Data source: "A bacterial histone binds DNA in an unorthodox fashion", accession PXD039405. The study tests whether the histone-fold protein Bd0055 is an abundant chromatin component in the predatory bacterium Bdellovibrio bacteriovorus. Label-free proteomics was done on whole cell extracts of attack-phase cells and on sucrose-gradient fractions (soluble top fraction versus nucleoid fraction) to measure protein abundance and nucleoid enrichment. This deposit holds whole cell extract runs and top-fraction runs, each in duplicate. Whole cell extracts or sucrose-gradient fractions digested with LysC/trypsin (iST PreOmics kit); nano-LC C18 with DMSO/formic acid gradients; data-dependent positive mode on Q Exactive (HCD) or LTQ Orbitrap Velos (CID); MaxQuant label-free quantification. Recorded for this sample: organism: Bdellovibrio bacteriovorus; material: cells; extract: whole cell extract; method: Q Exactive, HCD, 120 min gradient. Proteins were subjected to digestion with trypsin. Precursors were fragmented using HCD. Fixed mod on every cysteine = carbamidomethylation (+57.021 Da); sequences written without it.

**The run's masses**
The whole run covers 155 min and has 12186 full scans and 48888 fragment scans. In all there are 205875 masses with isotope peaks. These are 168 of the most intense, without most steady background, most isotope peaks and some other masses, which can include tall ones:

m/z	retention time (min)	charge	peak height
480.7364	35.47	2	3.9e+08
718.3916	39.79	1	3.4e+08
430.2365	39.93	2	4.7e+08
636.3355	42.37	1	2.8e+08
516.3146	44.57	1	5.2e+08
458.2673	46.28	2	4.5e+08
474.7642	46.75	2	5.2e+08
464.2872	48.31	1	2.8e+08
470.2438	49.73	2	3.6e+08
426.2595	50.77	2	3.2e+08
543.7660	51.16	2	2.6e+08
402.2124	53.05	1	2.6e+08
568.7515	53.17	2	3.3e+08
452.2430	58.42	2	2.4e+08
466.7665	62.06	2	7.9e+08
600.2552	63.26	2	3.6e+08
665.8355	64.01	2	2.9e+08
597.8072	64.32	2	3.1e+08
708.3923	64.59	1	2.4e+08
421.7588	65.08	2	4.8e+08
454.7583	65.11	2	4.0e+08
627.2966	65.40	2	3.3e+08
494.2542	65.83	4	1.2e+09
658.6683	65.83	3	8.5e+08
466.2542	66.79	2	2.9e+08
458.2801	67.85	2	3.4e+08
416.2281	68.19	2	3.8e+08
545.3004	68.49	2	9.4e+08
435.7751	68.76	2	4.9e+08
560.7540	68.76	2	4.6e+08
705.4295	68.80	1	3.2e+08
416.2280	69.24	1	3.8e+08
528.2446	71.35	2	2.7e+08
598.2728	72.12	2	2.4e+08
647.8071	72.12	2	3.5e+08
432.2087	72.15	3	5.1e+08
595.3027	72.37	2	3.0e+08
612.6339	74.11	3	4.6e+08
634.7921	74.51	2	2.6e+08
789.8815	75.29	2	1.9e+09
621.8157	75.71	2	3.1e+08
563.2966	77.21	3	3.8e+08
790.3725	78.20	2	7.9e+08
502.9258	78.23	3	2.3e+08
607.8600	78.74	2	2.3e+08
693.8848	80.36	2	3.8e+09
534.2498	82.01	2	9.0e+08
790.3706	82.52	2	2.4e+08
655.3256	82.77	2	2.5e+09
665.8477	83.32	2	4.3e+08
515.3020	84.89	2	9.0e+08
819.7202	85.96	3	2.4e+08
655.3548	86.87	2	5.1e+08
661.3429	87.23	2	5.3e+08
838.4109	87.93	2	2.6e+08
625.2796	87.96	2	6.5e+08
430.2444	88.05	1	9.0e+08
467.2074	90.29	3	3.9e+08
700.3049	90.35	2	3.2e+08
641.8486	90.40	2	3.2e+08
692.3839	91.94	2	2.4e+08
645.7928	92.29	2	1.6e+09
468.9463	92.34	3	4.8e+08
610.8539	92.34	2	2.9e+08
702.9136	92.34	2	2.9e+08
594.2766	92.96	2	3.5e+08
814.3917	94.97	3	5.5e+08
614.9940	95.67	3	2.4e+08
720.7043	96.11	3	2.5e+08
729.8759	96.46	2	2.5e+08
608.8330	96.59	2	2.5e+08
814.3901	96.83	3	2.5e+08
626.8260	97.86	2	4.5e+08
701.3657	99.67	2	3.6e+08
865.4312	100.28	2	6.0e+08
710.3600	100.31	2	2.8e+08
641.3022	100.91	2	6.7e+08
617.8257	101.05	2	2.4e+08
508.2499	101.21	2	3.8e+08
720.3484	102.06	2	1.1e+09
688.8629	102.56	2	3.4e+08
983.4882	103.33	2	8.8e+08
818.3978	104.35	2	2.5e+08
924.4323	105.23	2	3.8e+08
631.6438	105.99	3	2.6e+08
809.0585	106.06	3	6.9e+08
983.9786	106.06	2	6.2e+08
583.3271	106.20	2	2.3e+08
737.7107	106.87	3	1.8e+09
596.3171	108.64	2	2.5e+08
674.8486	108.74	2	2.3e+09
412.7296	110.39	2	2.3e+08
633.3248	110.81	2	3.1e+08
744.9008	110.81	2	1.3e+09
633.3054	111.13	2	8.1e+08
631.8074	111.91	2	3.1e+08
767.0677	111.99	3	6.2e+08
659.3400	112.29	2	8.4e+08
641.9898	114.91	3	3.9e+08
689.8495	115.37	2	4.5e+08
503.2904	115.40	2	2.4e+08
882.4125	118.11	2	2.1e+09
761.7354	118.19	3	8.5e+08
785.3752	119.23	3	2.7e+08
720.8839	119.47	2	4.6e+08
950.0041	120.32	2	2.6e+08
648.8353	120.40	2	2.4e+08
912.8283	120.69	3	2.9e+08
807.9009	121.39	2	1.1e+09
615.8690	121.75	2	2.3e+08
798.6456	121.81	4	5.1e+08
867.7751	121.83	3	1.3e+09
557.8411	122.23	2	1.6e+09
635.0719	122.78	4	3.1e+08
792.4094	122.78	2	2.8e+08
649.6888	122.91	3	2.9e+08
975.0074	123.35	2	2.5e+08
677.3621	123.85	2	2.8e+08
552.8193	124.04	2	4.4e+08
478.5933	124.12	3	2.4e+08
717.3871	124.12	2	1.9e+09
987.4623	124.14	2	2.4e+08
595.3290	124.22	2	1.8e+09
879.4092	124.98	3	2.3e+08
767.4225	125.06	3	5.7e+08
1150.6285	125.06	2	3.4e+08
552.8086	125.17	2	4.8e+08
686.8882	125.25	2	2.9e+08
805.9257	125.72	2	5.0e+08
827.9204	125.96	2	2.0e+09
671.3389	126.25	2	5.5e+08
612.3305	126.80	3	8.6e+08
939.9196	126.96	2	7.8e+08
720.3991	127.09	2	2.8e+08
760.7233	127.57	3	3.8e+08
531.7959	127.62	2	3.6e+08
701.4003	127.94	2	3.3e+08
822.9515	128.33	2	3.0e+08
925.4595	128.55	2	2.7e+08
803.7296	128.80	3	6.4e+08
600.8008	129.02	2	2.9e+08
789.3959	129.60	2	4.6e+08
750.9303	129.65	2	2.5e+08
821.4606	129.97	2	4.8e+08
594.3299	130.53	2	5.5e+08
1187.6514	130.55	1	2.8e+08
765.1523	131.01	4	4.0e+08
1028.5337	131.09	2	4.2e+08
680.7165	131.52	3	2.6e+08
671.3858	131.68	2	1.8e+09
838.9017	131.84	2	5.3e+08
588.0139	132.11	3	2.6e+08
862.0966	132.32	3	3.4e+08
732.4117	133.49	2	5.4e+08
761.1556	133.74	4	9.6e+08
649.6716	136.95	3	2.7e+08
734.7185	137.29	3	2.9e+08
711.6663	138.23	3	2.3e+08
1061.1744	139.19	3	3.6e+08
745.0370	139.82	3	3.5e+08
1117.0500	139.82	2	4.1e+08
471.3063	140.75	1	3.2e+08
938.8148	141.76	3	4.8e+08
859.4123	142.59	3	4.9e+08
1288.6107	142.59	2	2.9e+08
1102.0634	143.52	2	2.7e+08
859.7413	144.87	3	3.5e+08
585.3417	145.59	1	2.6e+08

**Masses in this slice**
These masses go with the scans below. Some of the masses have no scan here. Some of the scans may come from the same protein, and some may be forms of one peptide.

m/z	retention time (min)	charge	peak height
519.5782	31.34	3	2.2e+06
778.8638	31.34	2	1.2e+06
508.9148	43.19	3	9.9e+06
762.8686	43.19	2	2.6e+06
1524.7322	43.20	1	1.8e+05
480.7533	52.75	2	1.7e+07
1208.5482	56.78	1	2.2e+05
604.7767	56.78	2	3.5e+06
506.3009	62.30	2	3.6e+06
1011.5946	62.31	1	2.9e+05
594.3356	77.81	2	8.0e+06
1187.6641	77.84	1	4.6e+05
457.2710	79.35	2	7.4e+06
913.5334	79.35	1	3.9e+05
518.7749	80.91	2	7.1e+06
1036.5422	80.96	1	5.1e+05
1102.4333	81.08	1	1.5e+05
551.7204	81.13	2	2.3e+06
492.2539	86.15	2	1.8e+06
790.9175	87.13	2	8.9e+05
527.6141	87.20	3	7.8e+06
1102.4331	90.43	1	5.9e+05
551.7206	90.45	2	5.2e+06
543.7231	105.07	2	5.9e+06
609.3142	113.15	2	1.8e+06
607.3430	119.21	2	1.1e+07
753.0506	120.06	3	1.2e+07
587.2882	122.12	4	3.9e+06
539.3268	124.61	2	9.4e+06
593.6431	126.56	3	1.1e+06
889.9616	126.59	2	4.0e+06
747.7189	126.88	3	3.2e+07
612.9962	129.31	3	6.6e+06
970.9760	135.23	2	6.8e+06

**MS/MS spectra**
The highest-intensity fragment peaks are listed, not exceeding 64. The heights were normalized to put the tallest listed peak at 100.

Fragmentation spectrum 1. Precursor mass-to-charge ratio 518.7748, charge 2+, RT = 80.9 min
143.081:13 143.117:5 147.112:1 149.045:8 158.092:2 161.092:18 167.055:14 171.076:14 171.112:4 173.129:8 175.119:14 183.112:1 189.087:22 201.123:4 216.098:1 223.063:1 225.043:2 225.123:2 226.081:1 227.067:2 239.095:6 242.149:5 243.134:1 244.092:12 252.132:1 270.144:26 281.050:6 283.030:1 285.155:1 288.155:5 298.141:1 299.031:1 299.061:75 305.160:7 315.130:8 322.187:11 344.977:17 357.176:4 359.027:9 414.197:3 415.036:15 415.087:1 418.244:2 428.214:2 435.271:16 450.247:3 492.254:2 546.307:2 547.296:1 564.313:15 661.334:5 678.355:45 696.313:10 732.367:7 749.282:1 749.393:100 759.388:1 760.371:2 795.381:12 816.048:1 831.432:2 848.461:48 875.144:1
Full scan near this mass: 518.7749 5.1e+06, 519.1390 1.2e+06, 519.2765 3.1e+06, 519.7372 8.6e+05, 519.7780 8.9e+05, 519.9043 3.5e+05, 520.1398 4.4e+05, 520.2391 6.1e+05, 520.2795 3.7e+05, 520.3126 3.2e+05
Peak assignments:
m/z 143.117: internal VA-CO
m/z 158.092: y1-NH3+
m/z 161.092: a2+
m/z 171.076: b2-H2O+
m/z 171.112: internal VA
m/z 173.129: internal TV-CO
m/z 175.119: y1+
m/z 183.112: internal TV-H2O
m/z 189.087: b2+
m/z 201.123: internal TV
m/z 216.098: internal NE-CO
m/z 225.123: internal EI-H2O
m/z 226.081: internal NE-H2O
m/z 243.134: internal EI
m/z 244.092: internal NE
m/z 270.144: b3-H2O+
m/z 285.155: internal VAN
m/z 288.155: b3+
m/z 305.160: y2-NH3+
m/z 315.130: internal ANE
m/z 322.187: y2+
m/z 357.176: internal NEI
m/z 414.197: internal VANE
m/z 418.244: y3-NH3+
m/z 428.214: internal ANEI
m/z 435.271: y3+
m/z 546.307: y4-H2O+
m/z 564.313: y4+
m/z 661.334: y5-NH3+
m/z 678.355: y5+
m/z 732.367: y6-NH3+
m/z 749.393: y6+
m/z 831.432: y7-NH3+
m/z 848.461: y7+
Match: STVANEIFR
Confidence in the match: 99%
Protein: Ribonuclease G (cafA, Q6MGS1)

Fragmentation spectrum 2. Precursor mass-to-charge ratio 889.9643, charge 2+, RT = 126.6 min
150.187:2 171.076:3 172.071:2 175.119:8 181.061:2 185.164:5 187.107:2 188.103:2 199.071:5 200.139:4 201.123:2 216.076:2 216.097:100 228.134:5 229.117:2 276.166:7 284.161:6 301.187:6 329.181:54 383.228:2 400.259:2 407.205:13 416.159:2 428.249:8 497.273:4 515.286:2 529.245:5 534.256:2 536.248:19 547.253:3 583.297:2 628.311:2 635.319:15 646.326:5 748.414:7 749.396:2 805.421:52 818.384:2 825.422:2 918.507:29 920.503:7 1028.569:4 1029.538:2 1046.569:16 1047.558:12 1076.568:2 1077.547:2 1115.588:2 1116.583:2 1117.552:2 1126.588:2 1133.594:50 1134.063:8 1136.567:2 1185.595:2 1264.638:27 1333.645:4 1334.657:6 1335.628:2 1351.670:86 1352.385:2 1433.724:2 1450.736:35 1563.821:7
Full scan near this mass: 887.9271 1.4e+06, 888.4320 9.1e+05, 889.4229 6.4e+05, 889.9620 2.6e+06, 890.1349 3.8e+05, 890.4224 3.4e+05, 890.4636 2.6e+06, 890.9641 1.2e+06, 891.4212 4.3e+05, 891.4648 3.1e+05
Peak assignments:
m/z 175.119: y1+
m/z 187.107: internal VS
m/z 188.103: a2+
m/z 199.071: b2-NH3+
m/z 200.139: internal NI-CO
m/z 201.123: internal VE-CO
m/z 216.097: b2+
m/z 228.134: internal NI
m/z 229.117: internal VE
m/z 276.166: y2+
m/z 301.187: a3+
m/z 329.181: b3+
m/z 407.205: y3+
m/z 428.249: b4+
m/z 497.273: b5-H2O+
m/z 515.286: b5+
m/z 536.248: y4+
m/z 628.311: b6-H2O+
m/z 635.319: y5+
m/z 646.326: b6+
m/z 805.421: y7+
m/z 918.507: y8+
m/z 1029.538: y9-NH3+
m/z 1046.569: y9+
m/z 1115.588: y10-H2O+
m/z 1126.588: b11-H2O+
m/z 1133.594: y10+
m/z 1264.638: y11+
m/z 1351.670: y12+
m/z 1433.724: y13-NH3+
m/z 1450.736: y13+
m/z 1563.821: y14+
Match: TNIVSMSQLGLVEMTR
Confidence in the match: 99%
Protein: Ribonuclease G (cafA, Q6MGS1)

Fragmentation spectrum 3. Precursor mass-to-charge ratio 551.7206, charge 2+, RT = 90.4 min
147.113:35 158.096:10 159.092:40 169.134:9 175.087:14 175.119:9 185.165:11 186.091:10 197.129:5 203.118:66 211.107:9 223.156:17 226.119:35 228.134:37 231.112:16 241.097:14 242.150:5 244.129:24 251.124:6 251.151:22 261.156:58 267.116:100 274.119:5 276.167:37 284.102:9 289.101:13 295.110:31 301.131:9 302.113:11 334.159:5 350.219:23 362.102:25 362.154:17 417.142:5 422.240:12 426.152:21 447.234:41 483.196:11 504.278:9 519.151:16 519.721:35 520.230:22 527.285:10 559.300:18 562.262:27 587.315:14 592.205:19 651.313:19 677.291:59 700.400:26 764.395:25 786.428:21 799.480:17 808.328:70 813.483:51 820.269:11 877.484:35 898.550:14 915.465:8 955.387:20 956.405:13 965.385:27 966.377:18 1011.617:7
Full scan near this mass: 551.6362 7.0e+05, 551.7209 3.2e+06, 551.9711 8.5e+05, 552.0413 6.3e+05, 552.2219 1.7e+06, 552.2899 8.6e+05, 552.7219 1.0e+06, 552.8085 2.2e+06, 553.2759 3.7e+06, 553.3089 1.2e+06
Peak assignments:
m/z 147.113: y1+
m/z 159.092: immonium W
m/z 231.112: b2-CH4SO+
m/z 244.129: y2-NH3+
m/z 261.156: y2+
m/z 267.116: a2+
m/z 295.110: b2+
m/z 362.102: internal MDD
m/z 362.154: b3-CH4SO+
m/z 417.142: internal DDW
m/z 426.152: b3+
m/z 447.234: y3+
m/z 519.721: precursor-CH4SO++
m/z 562.262: y4+
m/z 592.205: b5-CH4SO+
m/z 677.291: y5+
m/z 808.328: y6+
Match: M(ox)FMDDWNK
Confidence in the match: 99%
Protein: Probable transaldolase (tal, Q6MRM6)
Likely co-fragmented peptide: VIHLAGFEGGLHAGFK, charge 3, m/z 551.64; its peaks: b3+ 350.219, y4+ 422.240, y5+ 559.300, y8+ 786.428, y9+ 915.465

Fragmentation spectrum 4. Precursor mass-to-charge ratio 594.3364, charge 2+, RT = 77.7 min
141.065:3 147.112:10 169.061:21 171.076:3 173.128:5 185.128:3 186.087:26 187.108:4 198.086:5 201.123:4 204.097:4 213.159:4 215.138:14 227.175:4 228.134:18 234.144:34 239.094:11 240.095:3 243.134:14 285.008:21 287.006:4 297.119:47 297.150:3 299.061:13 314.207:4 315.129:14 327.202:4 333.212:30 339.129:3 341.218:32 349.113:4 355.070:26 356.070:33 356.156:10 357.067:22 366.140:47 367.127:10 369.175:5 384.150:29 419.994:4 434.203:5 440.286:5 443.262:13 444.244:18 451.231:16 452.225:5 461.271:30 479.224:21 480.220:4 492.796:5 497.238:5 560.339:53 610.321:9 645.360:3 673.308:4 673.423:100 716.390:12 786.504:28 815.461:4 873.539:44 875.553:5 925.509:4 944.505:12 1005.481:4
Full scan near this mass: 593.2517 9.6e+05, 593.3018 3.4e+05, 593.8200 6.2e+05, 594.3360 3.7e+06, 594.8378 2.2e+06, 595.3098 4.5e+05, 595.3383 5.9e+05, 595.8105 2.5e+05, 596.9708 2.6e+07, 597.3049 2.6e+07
Peak assignments:
m/z 147.112: y1+
m/z 169.061: b2-H2O+
m/z 173.128: internal SI-CO
m/z 186.087: internal GQ
m/z 187.108: internal VS
m/z 201.123: internal SI
m/z 213.159: internal LV
m/z 227.175: internal IL
m/z 228.134: internal VQ
m/z 234.144: y2+
m/z 297.119: b3-H2O+
m/z 314.207: internal SIL
m/z 315.129: b3+
m/z 327.202: internal VQV
m/z 333.212: y3+
m/z 341.218: internal LVQ
m/z 384.150: b4-H2O+
m/z 440.286: internal LVQV
m/z 443.262: y4-H2O+
m/z 444.244: y4-NH3+
m/z 461.271: y4+
m/z 497.238: b5-H2O+
m/z 560.339: y5+
m/z 610.321: b6-H2O+
m/z 673.423: y6+
m/z 786.504: y7+
m/z 873.539: y8+
Match: EGQSILVQVSK
Confidence in the match: 99%
Protein: Ribonuclease G (cafA, Q6MGS1)

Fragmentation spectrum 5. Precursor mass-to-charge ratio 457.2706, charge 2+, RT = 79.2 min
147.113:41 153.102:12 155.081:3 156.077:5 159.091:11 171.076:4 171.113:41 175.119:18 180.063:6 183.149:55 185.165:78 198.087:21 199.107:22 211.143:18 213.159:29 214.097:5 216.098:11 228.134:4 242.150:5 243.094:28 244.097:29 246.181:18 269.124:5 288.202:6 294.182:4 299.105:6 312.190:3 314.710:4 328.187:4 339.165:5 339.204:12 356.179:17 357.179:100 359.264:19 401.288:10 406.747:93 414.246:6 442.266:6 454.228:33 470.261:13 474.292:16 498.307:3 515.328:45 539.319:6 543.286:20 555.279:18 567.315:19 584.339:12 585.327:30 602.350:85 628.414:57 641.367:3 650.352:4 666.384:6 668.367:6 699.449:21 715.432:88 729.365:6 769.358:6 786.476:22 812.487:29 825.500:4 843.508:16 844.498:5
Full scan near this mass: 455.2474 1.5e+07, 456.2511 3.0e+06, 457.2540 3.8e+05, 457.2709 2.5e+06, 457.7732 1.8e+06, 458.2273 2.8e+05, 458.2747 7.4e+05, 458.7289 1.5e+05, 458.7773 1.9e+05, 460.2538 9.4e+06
Peak assignments:
m/z 147.113: y1+
m/z 171.113: a2+
m/z 199.107: b2+
m/z 246.181: y2+
m/z 294.182: b3-H2O+
m/z 312.190: b3+
m/z 328.187: internal DLV
m/z 339.204: internal PIQ
m/z 357.179: internal IQD
m/z 359.264: y3+
m/z 406.747: y7++
m/z 454.228: internal PIQD
m/z 470.261: internal IQDL
m/z 474.292: y4+
m/z 555.279: b5+
m/z 567.315: internal PIQDL
m/z 584.339: y5-H2O+
m/z 585.327: y5-NH3+
m/z 602.350: y5+
m/z 650.352: b6-H2O+
m/z 666.384: internal PIQDLV
m/z 668.367: b6+
m/z 715.432: y6+
m/z 812.487: y7+
Match: TPIQDLVK
Confidence in the match: 99%
Protein: Ribonuclease G (cafA, Q6MGS1)
Likely co-fragmented peptide: AGSALNLIR, charge 2, m/z 457.77; its peaks: y1+ 175.119, b3+ 216.098, y2+ 288.202, y3+ 401.288, y4+ 515.328, y5+ 628.414, y6+ 699.449, y8+ 843.508

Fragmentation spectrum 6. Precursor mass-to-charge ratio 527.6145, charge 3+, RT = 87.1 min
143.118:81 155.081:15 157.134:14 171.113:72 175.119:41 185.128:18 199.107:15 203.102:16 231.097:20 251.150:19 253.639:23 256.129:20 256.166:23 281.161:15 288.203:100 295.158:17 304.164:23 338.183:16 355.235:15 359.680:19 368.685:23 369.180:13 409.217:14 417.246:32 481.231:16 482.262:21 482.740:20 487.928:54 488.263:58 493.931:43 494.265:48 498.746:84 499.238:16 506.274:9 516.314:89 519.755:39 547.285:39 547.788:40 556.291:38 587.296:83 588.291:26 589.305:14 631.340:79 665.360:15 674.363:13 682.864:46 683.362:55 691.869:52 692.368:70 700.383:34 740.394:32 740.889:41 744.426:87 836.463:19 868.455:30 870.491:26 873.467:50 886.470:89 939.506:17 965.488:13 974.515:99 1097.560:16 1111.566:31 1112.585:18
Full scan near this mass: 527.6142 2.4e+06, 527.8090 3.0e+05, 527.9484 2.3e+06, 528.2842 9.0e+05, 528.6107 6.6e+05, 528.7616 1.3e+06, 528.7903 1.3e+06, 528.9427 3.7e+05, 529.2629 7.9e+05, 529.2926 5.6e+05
Peak assignments:
m/z 155.081: internal PG
m/z 171.113: a2+
m/z 175.119: y1+
m/z 199.107: b2+
m/z 203.102: internal TE-CO
m/z 231.097: internal TE
m/z 251.150: internal LH
m/z 256.129: b3+
m/z 288.203: y2+
m/z 295.158: b6-H2O++
m/z 304.164: b6++
m/z 409.217: internal GTLH
m/z 417.246: y3+
m/z 493.931: y13+++
m/z 494.265: y13+++ iso1
m/z 506.274: internal PGTLH
m/z 516.314: y4+
m/z 547.285: y9-H2O++
m/z 547.788: y9-H2O++ iso1
m/z 556.291: y9++
m/z 589.305: b6-H2O+
m/z 631.340: y5+
m/z 682.864: y12-H2O++
m/z 683.362: y12-H2O++ iso1
m/z 691.869: y12++
m/z 692.368: y12++ iso1
m/z 740.394: y13++
m/z 740.889: y13++ iso1
m/z 744.426: y6+
m/z 873.467: y7+
m/z 974.515: y8+
m/z 1111.566: y9+
Match: TPGTLHTELDVELR
Confidence in the match: 99%
Protein: Ribonuclease G (cafA, Q6MGS1)

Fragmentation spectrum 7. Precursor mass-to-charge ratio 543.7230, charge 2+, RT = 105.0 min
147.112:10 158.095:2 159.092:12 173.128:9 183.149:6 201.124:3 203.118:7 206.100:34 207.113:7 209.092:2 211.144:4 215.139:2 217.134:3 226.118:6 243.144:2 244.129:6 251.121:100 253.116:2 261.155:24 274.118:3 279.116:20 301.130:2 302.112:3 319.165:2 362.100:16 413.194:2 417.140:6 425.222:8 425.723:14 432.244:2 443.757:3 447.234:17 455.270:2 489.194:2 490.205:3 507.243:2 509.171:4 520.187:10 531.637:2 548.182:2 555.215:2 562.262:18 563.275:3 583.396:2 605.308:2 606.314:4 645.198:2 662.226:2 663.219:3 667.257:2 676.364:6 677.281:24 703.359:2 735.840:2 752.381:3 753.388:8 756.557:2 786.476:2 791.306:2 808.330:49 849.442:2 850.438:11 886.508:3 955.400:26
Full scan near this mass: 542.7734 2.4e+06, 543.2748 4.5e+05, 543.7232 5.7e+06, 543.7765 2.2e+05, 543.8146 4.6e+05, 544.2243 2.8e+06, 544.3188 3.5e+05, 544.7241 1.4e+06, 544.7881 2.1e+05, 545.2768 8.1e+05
Against scan 3, the neutral mass is about 16.00 Da lighter. The peaks in common include that scan's y1+, y2+, y3+, y4+, y5+ and y6+. Shifted by that mass: scan 3's b2+ to 279.116.
Peak assignments:
m/z 147.112: y1+
m/z 159.092: immonium W
m/z 243.144: y2-H2O+
m/z 244.129: y2-NH3+
m/z 251.121: a2+
m/z 261.155: y2+
m/z 274.118: internal DW-CO
m/z 279.116: b2+
m/z 301.130: internal WN
m/z 302.112: internal DW
m/z 362.100: internal MDD
m/z 417.140: internal DDW
m/z 447.234: y3+
m/z 509.171: internal FMDD
m/z 548.182: internal MDDW
m/z 562.262: y4+
m/z 677.281: y5+
m/z 791.306: y6-NH3+
m/z 808.330: y6+
m/z 955.400: y7+
Match: MFMDDWNK
Confidence in the match: 99%
Protein: Probable transaldolase (tal, Q6MRM6)

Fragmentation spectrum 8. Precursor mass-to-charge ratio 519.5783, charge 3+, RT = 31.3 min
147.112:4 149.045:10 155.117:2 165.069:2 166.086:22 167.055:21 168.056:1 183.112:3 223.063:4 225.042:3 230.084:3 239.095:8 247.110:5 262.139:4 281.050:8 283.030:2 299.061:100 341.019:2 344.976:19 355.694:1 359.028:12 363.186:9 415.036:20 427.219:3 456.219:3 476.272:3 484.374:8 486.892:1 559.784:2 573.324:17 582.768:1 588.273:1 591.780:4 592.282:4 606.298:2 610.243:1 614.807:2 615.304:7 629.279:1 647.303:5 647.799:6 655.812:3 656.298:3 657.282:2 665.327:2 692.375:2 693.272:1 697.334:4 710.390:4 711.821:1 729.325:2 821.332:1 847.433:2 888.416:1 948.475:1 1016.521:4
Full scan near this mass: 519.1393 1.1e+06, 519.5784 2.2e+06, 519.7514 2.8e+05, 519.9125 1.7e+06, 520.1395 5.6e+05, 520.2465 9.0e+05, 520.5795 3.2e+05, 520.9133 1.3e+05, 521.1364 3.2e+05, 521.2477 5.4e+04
Peak assignments:
m/z 147.112: y1+
m/z 183.112: b2-CH4SO+
m/z 247.110: b2+
m/z 262.139: y2+
m/z 355.694: y6++
m/z 363.186: y3+
m/z 476.272: y4+
m/z 559.784: y10-CH4SO++
m/z 573.324: y5+
m/z 591.780: y10++
m/z 592.282: y10++ iso1
m/z 647.303: y11-NH3++
m/z 655.812: y11++
m/z 692.375: y6-H2O+
m/z 710.390: y6+
m/z 729.325: y12++
m/z 847.433: y7+
Match: VM(ox)QSM(ox)THHPLTDK
Confidence in the match: 99%
Protein: Probable transaldolase (tal, Q6MRM6)

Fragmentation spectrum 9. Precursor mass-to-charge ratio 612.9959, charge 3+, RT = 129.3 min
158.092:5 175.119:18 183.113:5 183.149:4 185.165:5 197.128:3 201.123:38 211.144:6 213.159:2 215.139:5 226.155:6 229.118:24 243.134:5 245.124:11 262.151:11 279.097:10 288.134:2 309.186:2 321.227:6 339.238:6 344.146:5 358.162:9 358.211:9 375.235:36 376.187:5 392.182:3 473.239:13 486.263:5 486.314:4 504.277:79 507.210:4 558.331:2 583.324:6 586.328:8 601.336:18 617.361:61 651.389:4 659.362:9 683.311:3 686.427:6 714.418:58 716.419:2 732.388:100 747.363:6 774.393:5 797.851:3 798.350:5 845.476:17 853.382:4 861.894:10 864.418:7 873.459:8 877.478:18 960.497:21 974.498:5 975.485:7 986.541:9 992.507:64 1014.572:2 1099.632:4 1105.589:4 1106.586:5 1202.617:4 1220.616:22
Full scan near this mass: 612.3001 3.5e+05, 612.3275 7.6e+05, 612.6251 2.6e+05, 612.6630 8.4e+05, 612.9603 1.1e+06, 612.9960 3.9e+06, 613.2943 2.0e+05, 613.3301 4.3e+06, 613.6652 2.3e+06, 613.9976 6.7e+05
Peak assignments:
m/z 158.092: y1-NH3+
m/z 175.119: y1+
m/z 183.113: internal IS-H2O
m/z 183.149: internal PL-CO
m/z 201.123: internal IS
m/z 211.144: internal PL
m/z 215.139: internal IE-CO
m/z 226.155: b2+
m/z 229.118: internal DL
m/z 243.134: internal IE
m/z 245.124: y2-NH3+
m/z 262.151: y2+
m/z 279.097: internal YD
m/z 309.186: y5++
m/z 321.227: b3-H2O+
m/z 339.238: b3+
m/z 344.146: internal DID
m/z 358.162: internal DIE
m/z 358.211: y3-NH3+
m/z 375.235: y3+
m/z 376.187: internal LFD
m/z 392.182: internal DLY
m/z 473.239: internal PLFD
m/z 486.263: y4-H2O+
m/z 504.277: y4+
m/z 507.210: internal DLYD
m/z 583.324: b5-H2O+
m/z 601.336: b5+
m/z 617.361: y5+
m/z 686.427: a6+
m/z 714.418: b6+
m/z 732.388: y6+
m/z 845.476: y7+
m/z 877.478: b7+
m/z 960.497: y8+
m/z 974.498: b8-H2O+
m/z 975.485: b8-NH3+
m/z 992.507: b8+
m/z 1105.589: b9+
m/z 1106.586: b9+ iso1
m/z 1202.617: b10-H2O+
m/z 1220.616: b10+
Match: KPLFDLYDIDIEISR
Confidence in the match: 99%
Protein: Ribonuclease G (cafA, Q6MGS1)

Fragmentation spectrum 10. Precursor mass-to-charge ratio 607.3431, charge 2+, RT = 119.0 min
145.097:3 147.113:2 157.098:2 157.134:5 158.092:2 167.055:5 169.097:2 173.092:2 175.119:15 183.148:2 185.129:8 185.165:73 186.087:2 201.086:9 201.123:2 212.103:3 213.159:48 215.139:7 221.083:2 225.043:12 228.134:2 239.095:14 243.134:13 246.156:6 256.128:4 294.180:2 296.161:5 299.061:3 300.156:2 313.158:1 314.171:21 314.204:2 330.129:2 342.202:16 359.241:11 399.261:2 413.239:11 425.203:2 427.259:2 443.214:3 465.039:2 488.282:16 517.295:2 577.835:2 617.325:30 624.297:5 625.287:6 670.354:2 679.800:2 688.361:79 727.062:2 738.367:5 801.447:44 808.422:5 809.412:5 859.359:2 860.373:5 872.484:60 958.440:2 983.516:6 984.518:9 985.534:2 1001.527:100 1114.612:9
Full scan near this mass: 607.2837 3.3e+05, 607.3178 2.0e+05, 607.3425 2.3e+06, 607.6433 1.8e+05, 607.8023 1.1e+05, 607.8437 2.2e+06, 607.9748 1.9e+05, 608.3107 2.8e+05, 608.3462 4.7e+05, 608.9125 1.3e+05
Peak assignments:
m/z 157.134: internal AL-CO
m/z 158.092: y1-NH3+
m/z 173.092: internal EA-CO
m/z 175.119: y1+
m/z 185.129: internal AL
m/z 185.165: a2+
m/z 201.086: internal EA
m/z 213.159: b2+
m/z 215.139: internal LE-CO
m/z 243.134: internal LE
m/z 246.156: y2+
m/z 296.161: internal LEA-H2O
m/z 314.171: internal LEA
m/z 314.204: a3+
m/z 330.129: internal AEE
m/z 342.202: b3+
m/z 359.241: y3+
m/z 413.239: b4+
m/z 443.214: internal LAEE
m/z 488.282: y4+
m/z 617.325: y5+
m/z 670.354: y6-H2O+
m/z 688.361: y6+
m/z 801.447: y7+
m/z 872.484: y8+
m/z 983.516: y9-H2O+
m/z 1001.527: y9+
m/z 1114.612: y10+
Match: VLEALAEELAR
Confidence in the match: 99%
Protein: Ribonuclease G (cafA, Q6MGS1)

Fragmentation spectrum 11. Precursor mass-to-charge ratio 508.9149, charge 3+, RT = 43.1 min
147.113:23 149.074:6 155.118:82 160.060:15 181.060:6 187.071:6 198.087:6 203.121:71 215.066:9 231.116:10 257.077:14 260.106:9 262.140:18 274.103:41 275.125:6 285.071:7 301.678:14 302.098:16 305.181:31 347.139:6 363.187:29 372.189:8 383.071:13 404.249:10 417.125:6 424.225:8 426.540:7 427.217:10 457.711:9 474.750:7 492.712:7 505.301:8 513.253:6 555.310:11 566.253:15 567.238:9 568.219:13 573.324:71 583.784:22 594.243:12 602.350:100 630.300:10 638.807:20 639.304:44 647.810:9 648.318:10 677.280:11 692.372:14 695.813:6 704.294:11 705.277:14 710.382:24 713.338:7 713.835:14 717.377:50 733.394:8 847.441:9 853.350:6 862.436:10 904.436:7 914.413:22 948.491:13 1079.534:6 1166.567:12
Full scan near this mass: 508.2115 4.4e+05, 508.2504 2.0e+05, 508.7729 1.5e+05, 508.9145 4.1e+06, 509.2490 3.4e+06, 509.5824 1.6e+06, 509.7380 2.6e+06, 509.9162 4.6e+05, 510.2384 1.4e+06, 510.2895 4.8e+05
Relative to scan 8, this peptide measures about 31.99 Da lighter. The peaks in common include scan 8's y1+, y2+, y3+, y5+, y6+ and y7+. Shifted by that mass, divided by the ion's charge: that scan's y12++ to 713.338.
Peak assignments:
m/z 147.113: y1+
m/z 203.121: a2+
m/z 231.116: b2+
m/z 262.140: y2+
m/z 347.139: internal MQS
m/z 363.187: y3+
m/z 424.225: y7++
m/z 427.217: internal PLTD
m/z 474.750: y8++
m/z 555.310: y5-H2O+
m/z 573.324: y5+
m/z 583.784: y10++
m/z 638.807: y11-H2O++
m/z 639.304: y11-NH3++
m/z 647.810: y11++
m/z 692.372: y6-H2O+
m/z 710.382: y6+
m/z 713.338: y12++
m/z 847.441: y7+
m/z 948.491: y8+
m/z 1079.534: y9+
m/z 1166.567: y10+
Match: VMQSMTHHPLTDK
Confidence in the match: 99%
Protein: Probable transaldolase (tal, Q6MRM6)

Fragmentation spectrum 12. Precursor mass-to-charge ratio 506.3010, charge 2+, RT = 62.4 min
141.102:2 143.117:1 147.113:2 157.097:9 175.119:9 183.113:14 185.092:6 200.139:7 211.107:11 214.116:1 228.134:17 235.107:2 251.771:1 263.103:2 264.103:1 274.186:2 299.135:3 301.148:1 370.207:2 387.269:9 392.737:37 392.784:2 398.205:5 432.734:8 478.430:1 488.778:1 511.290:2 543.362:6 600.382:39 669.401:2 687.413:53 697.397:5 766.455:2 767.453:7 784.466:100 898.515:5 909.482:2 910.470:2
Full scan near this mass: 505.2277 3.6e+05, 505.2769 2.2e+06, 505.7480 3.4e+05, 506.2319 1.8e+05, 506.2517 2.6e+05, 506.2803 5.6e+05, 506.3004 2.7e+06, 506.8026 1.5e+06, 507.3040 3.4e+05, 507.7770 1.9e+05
Peak assignments:
m/z 157.097: internal GV
m/z 175.119: y1+
m/z 185.092: internal PS
m/z 200.139: a2+
m/z 211.107: b2-NH3+
m/z 214.116: internal GGV
m/z 228.134: b2+
m/z 274.186: y2+
m/z 299.135: internal NPS
m/z 301.148: internal SGGV
m/z 387.269: y3+
m/z 392.737: y8++
m/z 398.205: internal PSGGV
m/z 511.290: internal PSGGVI
m/z 543.362: y5+
m/z 600.382: y6+
m/z 669.401: y7-H2O+
m/z 687.413: y7+
m/z 766.455: y8-H2O+
m/z 784.466: y8+
m/z 898.515: y9+
Match: INPSGGVIVR
Confidence in the match: 99%
Protein: Ribonuclease G (cafA, Q6MGS1)

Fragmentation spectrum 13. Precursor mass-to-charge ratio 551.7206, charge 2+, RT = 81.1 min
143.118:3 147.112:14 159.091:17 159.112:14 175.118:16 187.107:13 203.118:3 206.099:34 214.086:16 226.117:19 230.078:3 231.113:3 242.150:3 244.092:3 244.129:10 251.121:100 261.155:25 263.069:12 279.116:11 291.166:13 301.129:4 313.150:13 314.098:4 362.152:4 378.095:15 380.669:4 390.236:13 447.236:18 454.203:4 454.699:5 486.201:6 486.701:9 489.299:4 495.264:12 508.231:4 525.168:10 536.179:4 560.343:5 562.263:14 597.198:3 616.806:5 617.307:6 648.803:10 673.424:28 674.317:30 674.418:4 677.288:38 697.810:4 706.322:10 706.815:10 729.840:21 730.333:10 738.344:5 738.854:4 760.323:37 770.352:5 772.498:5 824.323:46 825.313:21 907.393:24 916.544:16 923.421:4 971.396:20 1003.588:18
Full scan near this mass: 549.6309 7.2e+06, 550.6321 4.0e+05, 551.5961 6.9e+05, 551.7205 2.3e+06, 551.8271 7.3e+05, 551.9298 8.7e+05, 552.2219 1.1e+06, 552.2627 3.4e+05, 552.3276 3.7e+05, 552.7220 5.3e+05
The same precursor as scan 3, but 9 min earlier. A modification may sit on another residue here, which would move the fragments between the two sites. Shared peaks include that scan's y1+, y2+, y3+, y4+ and y5+.
Peak assignments:
m/z 147.112: y1+
m/z 159.091: immonium W
m/z 244.129: y2-NH3+
m/z 251.121: a2+
m/z 261.155: y2+
m/z 279.116: b2+
m/z 362.152: b3-CH4SO+
m/z 378.095: internal M(ox)DD
m/z 447.236: y3+
m/z 454.203: y7-CH4SO++
m/z 486.201: y7++
m/z 525.168: internal FM(ox)DD
m/z 562.263: y4+
m/z 677.288: y5+
m/z 760.323: y6-CH4SO+
m/z 824.323: y6+
m/z 907.393: y7-CH4SO+
m/z 971.396: y7+
Match: MFM(ox)DDWNK
Confidence in the match: 99%
Protein: Probable transaldolase (tal, Q6MRM6)

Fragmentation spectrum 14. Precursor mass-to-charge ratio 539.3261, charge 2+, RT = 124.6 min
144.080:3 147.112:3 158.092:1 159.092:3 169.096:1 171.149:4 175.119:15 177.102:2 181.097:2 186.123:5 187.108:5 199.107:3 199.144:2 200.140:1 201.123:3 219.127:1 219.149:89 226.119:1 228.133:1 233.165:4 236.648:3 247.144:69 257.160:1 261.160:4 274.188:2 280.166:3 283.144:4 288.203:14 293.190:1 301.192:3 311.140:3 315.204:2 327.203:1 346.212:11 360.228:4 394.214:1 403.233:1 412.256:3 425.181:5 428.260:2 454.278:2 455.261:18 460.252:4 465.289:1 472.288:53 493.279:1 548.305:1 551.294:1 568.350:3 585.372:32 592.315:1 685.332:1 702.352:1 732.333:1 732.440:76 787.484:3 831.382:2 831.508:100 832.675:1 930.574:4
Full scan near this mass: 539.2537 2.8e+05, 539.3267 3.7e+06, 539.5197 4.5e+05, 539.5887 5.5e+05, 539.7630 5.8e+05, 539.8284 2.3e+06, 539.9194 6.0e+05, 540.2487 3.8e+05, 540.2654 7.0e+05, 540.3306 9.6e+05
Peak assignments:
m/z 158.092: y1-NH3+
m/z 171.149: internal VV-CO
m/z 175.119: y1+
m/z 181.097: internal PT-H2O
m/z 199.107: internal PT
m/z 199.144: internal VV
m/z 201.123: internal TV
m/z 219.149: a2+
m/z 228.133: y4-NH3++
m/z 233.165: internal FL-CO
m/z 236.648: y4++
m/z 247.144: b2+
m/z 257.160: y2-NH3+
m/z 261.160: internal FL
m/z 274.188: y2+
m/z 293.190: y5++
m/z 346.212: b3+
m/z 360.228: internal VFL
m/z 454.278: y4-H2O+
m/z 455.261: y4-NH3+
m/z 465.289: a4+
m/z 472.288: y4+
m/z 493.279: b4+
m/z 568.350: y5-NH3+
m/z 585.372: y5+
m/z 732.440: y6+
m/z 831.508: y7+
m/z 930.574: y8+
Match: FVVFLPTVR
Confidence in the match: 99%
Protein: Ribonuclease G (cafA, Q6MGS1)

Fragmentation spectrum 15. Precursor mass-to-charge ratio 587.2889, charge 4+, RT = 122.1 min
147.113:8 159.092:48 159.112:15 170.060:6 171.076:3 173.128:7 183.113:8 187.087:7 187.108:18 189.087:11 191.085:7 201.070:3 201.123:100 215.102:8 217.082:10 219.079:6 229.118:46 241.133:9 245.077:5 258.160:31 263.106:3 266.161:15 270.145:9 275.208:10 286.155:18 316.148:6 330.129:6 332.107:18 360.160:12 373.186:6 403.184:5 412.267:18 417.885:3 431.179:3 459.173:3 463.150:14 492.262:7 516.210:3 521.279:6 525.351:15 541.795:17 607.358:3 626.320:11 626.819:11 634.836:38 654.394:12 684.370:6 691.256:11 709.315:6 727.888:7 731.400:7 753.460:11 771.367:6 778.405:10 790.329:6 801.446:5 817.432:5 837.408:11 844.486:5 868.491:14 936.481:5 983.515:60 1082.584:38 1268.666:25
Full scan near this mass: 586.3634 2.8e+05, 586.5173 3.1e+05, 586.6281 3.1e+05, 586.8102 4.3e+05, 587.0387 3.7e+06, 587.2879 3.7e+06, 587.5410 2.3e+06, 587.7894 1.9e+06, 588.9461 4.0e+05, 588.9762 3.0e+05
Peak assignments:
m/z 147.113: y1+
m/z 159.092: immonium W
m/z 159.112: internal SV-CO
m/z 171.076: internal TS-H2O
m/z 187.108: internal SV
m/z 189.087: internal TS
m/z 191.085: internal MS-CO
m/z 201.070: internal MS-H2O
m/z 201.123: a2+
m/z 215.102: internal DV
m/z 217.082: internal SE
m/z 219.079: internal MS
m/z 229.118: b2+
m/z 245.077: internal ED
m/z 258.160: internal VW-CO
m/z 266.161: internal HK
m/z 275.208: y2+
m/z 286.155: internal VW
m/z 316.148: internal DVT
m/z 330.129: internal VDD
m/z 332.107: internal SED
m/z 360.160: b3+
m/z 373.186: internal SVW
m/z 403.184: internal DVTS
m/z 412.267: y3+
m/z 431.179: internal SEDV
m/z 459.173: internal DDVE
m/z 463.150: internal MSED
m/z 492.262: y8++
m/z 516.210: internal WVDD
m/z 525.351: y4+
m/z 541.795: y9++
m/z 626.320: y10-NH3++
m/z 626.819: y10-NH3++ iso1
m/z 634.836: y10++
m/z 654.394: y5+
m/z 684.370: y11++
m/z 691.256: b6+
m/z 727.888: y12++
m/z 753.460: y6+
m/z 778.405: y13++
m/z 790.329: b7+
m/z 868.491: y7+
m/z 983.515: y8+
m/z 1082.584: y9+
m/z 1268.666: y10+
Match: DLMSEDVTSVWVDDVEIHKK at M+1
Confidence in the match: 99%
Protein: Ribonuclease G (cafA, Q6MGS1)

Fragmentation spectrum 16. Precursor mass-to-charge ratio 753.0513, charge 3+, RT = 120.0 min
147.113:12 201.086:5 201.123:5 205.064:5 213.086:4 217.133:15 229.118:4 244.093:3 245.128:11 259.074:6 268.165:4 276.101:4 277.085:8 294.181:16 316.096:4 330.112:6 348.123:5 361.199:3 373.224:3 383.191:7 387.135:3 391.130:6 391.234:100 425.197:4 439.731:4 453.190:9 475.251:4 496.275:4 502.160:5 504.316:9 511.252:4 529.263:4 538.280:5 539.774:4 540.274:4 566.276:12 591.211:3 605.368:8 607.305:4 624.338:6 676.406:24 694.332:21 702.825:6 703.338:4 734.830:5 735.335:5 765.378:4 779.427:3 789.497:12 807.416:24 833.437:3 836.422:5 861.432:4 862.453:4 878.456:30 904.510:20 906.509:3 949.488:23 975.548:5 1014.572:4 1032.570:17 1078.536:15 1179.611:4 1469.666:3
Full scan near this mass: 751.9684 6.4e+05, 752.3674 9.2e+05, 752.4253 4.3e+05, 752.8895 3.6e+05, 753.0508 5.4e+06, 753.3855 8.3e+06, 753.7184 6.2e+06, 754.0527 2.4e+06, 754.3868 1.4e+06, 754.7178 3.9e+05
Peak assignments:
m/z 147.113: y1+
m/z 201.086: internal AE
m/z 201.123: internal DI-CO
m/z 205.064: internal M(ox)G
m/z 217.133: internal PF-CO
m/z 229.118: internal DI
m/z 244.093: internal GAD
m/z 245.128: internal PF
m/z 259.074: internal EM(ox)-H2O
m/z 276.101: internal M(ox)GA
m/z 277.085: internal EM(ox)
m/z 294.181: y2+
m/z 330.112: internal AEM(ox)-H2O
m/z 348.123: internal AEM(ox)
m/z 373.224: y3-H2O+
m/z 391.130: internal M(ox)GAD
m/z 391.234: y3+
m/z 425.197: a4+
m/z 439.731: b8++
m/z 453.190: b4+
m/z 475.251: b9++
m/z 504.316: y4+
m/z 538.280: a5+
m/z 539.774: b10++
m/z 540.274: b10++ iso1
m/z 566.276: b5+
m/z 605.368: y5+
m/z 607.305: internal PMHIQ
m/z 676.406: y6+
m/z 694.332: b6+
m/z 734.830: b14++
m/z 735.335: b14++ iso1
m/z 779.427: a7+
m/z 807.416: b7+
m/z 861.432: b8-NH3+
m/z 878.456: b8+
m/z 904.510: y8+
m/z 949.488: b9+
m/z 975.548: y9+
m/z 1014.572: y10-H2O+
m/z 1032.570: y10+
m/z 1078.536: b10+
m/z 1179.611: y11+
Match: SPMHIQLAAEM(ox)GADIATIPFK
Confidence in the match: 70%
Close rivals: SPMHIQIAAEM(ox)GADIATIPFK (25%)
Protein: Probable transaldolase (tal, Q6MRM6)

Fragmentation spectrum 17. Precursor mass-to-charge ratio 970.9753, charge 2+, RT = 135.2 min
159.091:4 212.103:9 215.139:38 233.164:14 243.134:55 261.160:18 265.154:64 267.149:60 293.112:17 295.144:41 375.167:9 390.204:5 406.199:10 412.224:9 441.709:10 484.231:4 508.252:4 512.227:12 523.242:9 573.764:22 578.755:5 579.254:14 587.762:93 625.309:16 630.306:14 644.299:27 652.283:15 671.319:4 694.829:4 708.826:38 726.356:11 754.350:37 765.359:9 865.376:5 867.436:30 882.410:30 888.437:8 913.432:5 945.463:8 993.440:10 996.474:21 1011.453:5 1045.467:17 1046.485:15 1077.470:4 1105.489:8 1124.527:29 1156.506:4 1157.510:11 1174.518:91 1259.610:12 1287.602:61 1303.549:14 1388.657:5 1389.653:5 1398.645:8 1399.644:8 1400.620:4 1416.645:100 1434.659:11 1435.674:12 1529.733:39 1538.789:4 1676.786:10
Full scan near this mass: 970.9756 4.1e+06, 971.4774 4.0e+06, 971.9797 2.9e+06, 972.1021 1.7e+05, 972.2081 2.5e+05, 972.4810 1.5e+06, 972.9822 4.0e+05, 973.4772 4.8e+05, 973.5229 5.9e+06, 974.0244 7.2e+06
Peak assignments:
m/z 212.103: internal PN
m/z 215.139: a2+
m/z 233.164: internal IF-CO
m/z 243.134: b2+
m/z 261.160: internal IF
m/z 265.154: y2+
m/z 267.149: internal FF-CO
m/z 293.112: internal YE
m/z 295.144: internal FF
m/z 375.167: internal PNY
m/z 390.204: internal EIF
m/z 406.199: internal YEI
m/z 412.224: y3+
m/z 508.252: internal HLEQ
m/z 512.227: internal PNYH
m/z 625.309: internal PNYHL
m/z 644.299: b10++
m/z 708.826: b11++
m/z 726.356: a6+
m/z 754.350: b6+
m/z 765.359: b12++
m/z 867.436: b7+
m/z 945.463: y7+
m/z 996.474: b8+
m/z 1124.527: b9+
m/z 1259.610: a10+
m/z 1287.602: b10+
m/z 1398.645: b11-H2O+
m/z 1399.644: b11-H2O+ iso1
m/z 1416.645: b11+
m/z 1529.733: b12+
m/z 1676.786: b13+
Match: IEPNYHLEQYEIFFV
Confidence in the match: 50%
Close rivals: IEPNYHIEQYEIFFV (50%)
Protein: Ribonuclease G (cafA, Q6MGS1)

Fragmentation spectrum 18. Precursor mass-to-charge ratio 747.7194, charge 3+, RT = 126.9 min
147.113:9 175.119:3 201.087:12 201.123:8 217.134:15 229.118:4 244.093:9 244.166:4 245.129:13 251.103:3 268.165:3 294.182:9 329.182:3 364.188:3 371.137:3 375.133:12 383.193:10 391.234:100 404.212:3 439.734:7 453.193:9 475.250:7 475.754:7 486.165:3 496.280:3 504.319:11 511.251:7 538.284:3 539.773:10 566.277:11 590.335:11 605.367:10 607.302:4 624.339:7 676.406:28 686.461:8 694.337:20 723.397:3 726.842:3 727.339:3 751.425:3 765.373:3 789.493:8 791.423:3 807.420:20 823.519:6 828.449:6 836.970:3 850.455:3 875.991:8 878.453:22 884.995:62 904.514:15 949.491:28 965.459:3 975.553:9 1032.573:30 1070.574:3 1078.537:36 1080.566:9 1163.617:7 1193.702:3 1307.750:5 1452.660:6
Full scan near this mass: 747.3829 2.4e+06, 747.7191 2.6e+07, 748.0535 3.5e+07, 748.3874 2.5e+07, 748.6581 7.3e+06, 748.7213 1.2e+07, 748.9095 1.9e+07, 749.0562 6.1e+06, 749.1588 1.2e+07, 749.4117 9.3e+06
Peak assignments:
m/z 147.113: y1+
m/z 201.087: internal AE
m/z 217.134: internal PF-CO
m/z 229.118: internal DI
m/z 244.093: internal GAD
m/z 245.129: internal PF
m/z 294.182: y2+
m/z 375.133: internal MGAD
m/z 391.234: y3+
m/z 404.212: b7++
m/z 439.734: b8++
m/z 453.193: b4+
m/z 475.250: b9++
m/z 475.754: b9++ iso1
m/z 504.319: y4+
m/z 538.284: a5+
m/z 539.773: b10++
m/z 566.277: b5+
m/z 605.367: y5+
m/z 607.302: internal PMHIQ
m/z 676.406: y6+
m/z 694.337: b6+
m/z 726.842: b14++
m/z 727.339: b14++ iso1
m/z 789.493: y7+
m/z 807.420: b7+
m/z 878.453: b8+
m/z 904.514: y8+
m/z 949.491: b9+
m/z 975.553: y9+
m/z 1032.573: y10+
m/z 1078.537: b10+
m/z 1163.617: y11+
m/z 1452.660: b14+
Match: SPMHIQLAAEMGADIATIPFK
Confidence in the match: 70%
Close rivals: SPMHIQIAAEMGADIATIPFK (25%)
Protein: Probable transaldolase (tal, Q6MRM6)
Likely co-fragmented peptide: LSNGFEVISYIPGIGHNLQEHSVVLIR, charge 4, m/z 748.66; its peaks: y1+ 175.119, b2+ 201.123, y6+ 686.461, y7+ 823.519, y10+ 1193.702, y11+ 1307.750

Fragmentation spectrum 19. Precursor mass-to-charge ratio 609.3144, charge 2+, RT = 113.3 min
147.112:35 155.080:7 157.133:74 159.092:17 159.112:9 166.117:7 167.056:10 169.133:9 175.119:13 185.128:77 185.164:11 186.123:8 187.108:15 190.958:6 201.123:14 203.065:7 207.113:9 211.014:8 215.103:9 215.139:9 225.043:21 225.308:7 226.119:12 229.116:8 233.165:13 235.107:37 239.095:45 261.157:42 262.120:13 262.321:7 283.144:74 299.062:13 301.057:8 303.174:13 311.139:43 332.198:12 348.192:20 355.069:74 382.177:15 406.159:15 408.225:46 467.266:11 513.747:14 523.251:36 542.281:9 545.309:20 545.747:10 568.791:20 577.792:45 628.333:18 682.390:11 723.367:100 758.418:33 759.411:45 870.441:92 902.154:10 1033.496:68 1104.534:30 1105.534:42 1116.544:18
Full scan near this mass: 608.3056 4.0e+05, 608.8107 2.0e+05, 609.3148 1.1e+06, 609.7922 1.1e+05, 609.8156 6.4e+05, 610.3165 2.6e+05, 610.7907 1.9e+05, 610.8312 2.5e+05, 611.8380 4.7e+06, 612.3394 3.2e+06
Peak assignments:
m/z 147.112: y1+
m/z 157.133: a2+
m/z 185.128: b2+
m/z 201.123: internal IS
m/z 203.065: internal SD
m/z 207.113: internal AY-CO
m/z 235.107: internal AY
m/z 261.157: y2+
m/z 262.120: internal FN
m/z 283.144: internal YF-CO
m/z 311.139: internal YF
m/z 348.192: b3+
m/z 382.177: internal AYF
m/z 408.225: y3+
m/z 523.251: y4+
m/z 723.367: y6+
m/z 870.441: y7+
m/z 1033.496: y8+
m/z 1104.534: y9+
Match: IAYFISDFNK
Confidence in the match: 99%
Protein: DUF4423 domain-containing protein (Bd0681, Q6MQ06)

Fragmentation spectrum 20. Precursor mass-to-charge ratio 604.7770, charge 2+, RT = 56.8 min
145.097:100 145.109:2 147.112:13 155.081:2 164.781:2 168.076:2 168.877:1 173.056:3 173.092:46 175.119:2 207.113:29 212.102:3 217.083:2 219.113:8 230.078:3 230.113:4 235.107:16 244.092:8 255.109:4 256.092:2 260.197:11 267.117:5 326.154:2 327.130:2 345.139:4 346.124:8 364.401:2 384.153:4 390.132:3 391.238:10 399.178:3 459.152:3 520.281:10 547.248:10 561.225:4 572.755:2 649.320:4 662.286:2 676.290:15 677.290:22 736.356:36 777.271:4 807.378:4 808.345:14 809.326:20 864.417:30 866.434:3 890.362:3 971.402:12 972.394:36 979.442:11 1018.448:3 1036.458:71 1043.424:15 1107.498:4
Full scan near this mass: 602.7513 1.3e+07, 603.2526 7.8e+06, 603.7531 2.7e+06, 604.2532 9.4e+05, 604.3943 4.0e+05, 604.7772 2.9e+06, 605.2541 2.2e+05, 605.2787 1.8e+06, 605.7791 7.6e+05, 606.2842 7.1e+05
Peak assignments:
m/z 145.097: a2+
m/z 147.112: y1+
m/z 155.081: b2-H2O+
m/z 173.056: internal GD
m/z 173.092: b2+
m/z 212.102: b3-H2O+
m/z 217.083: internal SE
m/z 230.078: internal GDG
m/z 230.113: b3+
m/z 244.092: internal AGD
m/z 260.197: y2+
m/z 327.130: b4-H2O+
m/z 345.139: b4+
m/z 346.124: internal SEE
m/z 384.153: b5-H2O+
m/z 390.132: internal EEM
m/z 391.238: y3+
m/z 520.281: y4+
m/z 649.320: y5+
m/z 736.356: y6+
m/z 807.378: y7+
m/z 864.417: y8+
m/z 979.442: y9+
m/z 1018.448: y10-H2O+
m/z 1036.458: y10+
m/z 1107.498: y11+
Match: TAGDGASEEMLK
Confidence in the match: 99%
Protein: Ribonuclease G (cafA, Q6MGS1)

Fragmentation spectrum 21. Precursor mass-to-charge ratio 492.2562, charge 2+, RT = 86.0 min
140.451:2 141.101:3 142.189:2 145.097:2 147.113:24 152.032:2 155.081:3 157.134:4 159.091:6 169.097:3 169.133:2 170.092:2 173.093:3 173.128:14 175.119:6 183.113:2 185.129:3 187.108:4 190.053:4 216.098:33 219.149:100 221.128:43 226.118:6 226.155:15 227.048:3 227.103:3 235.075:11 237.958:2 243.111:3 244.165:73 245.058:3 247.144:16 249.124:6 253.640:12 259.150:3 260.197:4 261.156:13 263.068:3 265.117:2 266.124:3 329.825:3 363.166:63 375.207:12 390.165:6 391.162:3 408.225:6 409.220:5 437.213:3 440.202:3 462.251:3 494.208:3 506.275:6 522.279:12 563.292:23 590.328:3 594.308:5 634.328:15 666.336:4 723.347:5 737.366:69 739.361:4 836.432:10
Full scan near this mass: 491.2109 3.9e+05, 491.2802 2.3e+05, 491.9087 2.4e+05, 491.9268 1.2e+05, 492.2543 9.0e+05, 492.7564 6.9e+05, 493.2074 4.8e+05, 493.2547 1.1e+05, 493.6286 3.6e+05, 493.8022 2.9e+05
Peak assignments:
m/z 147.113: y1+
m/z 169.097: internal VS-H2O
m/z 187.108: internal VS
m/z 216.098: internal SQ
m/z 219.149: a2+
m/z 226.155: y2-H2O+
m/z 244.165: y2+
m/z 247.144: b2+
m/z 363.166: internal SQF
m/z 375.207: y3+
m/z 494.208: internal SQFM
m/z 522.279: y4+
m/z 737.366: y6+
m/z 836.432: y7+
Match: FVSQFMPK
Confidence in the match: 99%
Protein: Ribonuclease G (cafA, Q6MGS1)
Likely co-fragmented peptide: NQYYGITAGPAYR, charge 3, m/z 491.91; its peaks: y1+ 175.119, y3+ 409.220, y4+ 506.275, y5+ 563.292, y6+ 634.328

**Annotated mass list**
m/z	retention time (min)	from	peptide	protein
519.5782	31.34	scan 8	VM(ox)QSM(ox)THHPLTDK	tal
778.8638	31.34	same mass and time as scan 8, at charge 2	VM(ox)QSM(ox)THHPLTDK	tal
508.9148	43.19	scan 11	VMQSMTHHPLTDK	tal
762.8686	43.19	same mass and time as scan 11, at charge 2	VMQSMTHHPLTDK	tal
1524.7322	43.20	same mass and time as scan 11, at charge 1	VMQSMTHHPLTDK	tal
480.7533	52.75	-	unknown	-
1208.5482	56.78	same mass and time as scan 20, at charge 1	TAGDGASEEMLK	cafA
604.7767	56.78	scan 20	TAGDGASEEMLK	cafA
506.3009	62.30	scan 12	INPSGGVIVR	cafA
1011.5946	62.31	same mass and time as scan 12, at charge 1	INPSGGVIVR	cafA
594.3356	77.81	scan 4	EGQSILVQVSK	cafA
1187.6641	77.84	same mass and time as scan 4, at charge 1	EGQSILVQVSK	cafA
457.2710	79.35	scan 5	TPIQDLVK	cafA
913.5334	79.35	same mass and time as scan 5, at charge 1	TPIQDLVK	cafA
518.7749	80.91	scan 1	STVANEIFR	cafA
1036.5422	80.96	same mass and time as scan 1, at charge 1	STVANEIFR	cafA
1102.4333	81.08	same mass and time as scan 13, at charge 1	MFM(ox)DDWNK	tal
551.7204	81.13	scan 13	MFM(ox)DDWNK	tal
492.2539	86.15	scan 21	FVSQFMPK	cafA
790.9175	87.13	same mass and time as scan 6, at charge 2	TPGTLHTELDVELR	cafA
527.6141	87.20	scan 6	TPGTLHTELDVELR	cafA
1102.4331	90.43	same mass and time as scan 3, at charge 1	M(ox)FMDDWNK	tal
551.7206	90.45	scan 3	M(ox)FMDDWNK	tal
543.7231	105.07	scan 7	MFMDDWNK	tal
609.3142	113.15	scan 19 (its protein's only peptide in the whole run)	IAYFISDFNK	DUF4423 domain-containing protein (Q6MQ06) (rests on one peptide)
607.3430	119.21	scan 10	VLEALAEELAR	cafA
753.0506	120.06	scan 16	SPMHIQLAAEM(ox)GADIATIPFK (I or L uncertain)	tal
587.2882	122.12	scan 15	DLMSEDVTSVWVDDVEIHKK at M+1	cafA
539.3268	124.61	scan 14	FVVFLPTVR	cafA
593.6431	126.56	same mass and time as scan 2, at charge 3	TNIVSMSQLGLVEMTR	cafA
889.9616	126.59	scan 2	TNIVSMSQLGLVEMTR	cafA
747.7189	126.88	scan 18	SPMHIQLAAEMGADIATIPFK (I or L uncertain)	tal
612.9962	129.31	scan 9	KPLFDLYDIDIEISR	cafA
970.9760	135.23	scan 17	IEPNYHLEQYEIFFV (I or L uncertain)	cafA

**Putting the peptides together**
- Scans 1, 2, 4, 5, 6, 9, 10, 12, 14, 15, 17, 20 and 21: 13 peptides of Ribonuclease G (cafA, Q6MGS1). These scans cover residues 106-124, 144-152, 176-197, 219-232, 236-255, 259-266, 278-292, 374-384, 389-404, 432-440 and 491-505 of its 505 residues.
- Scans 3, 7, 8, 11, 13, 16 and 18: 3 peptides of Probable transaldolase (tal, Q6MRM6). These scans cover residues 167-200 and 204-211 of its 215 residues.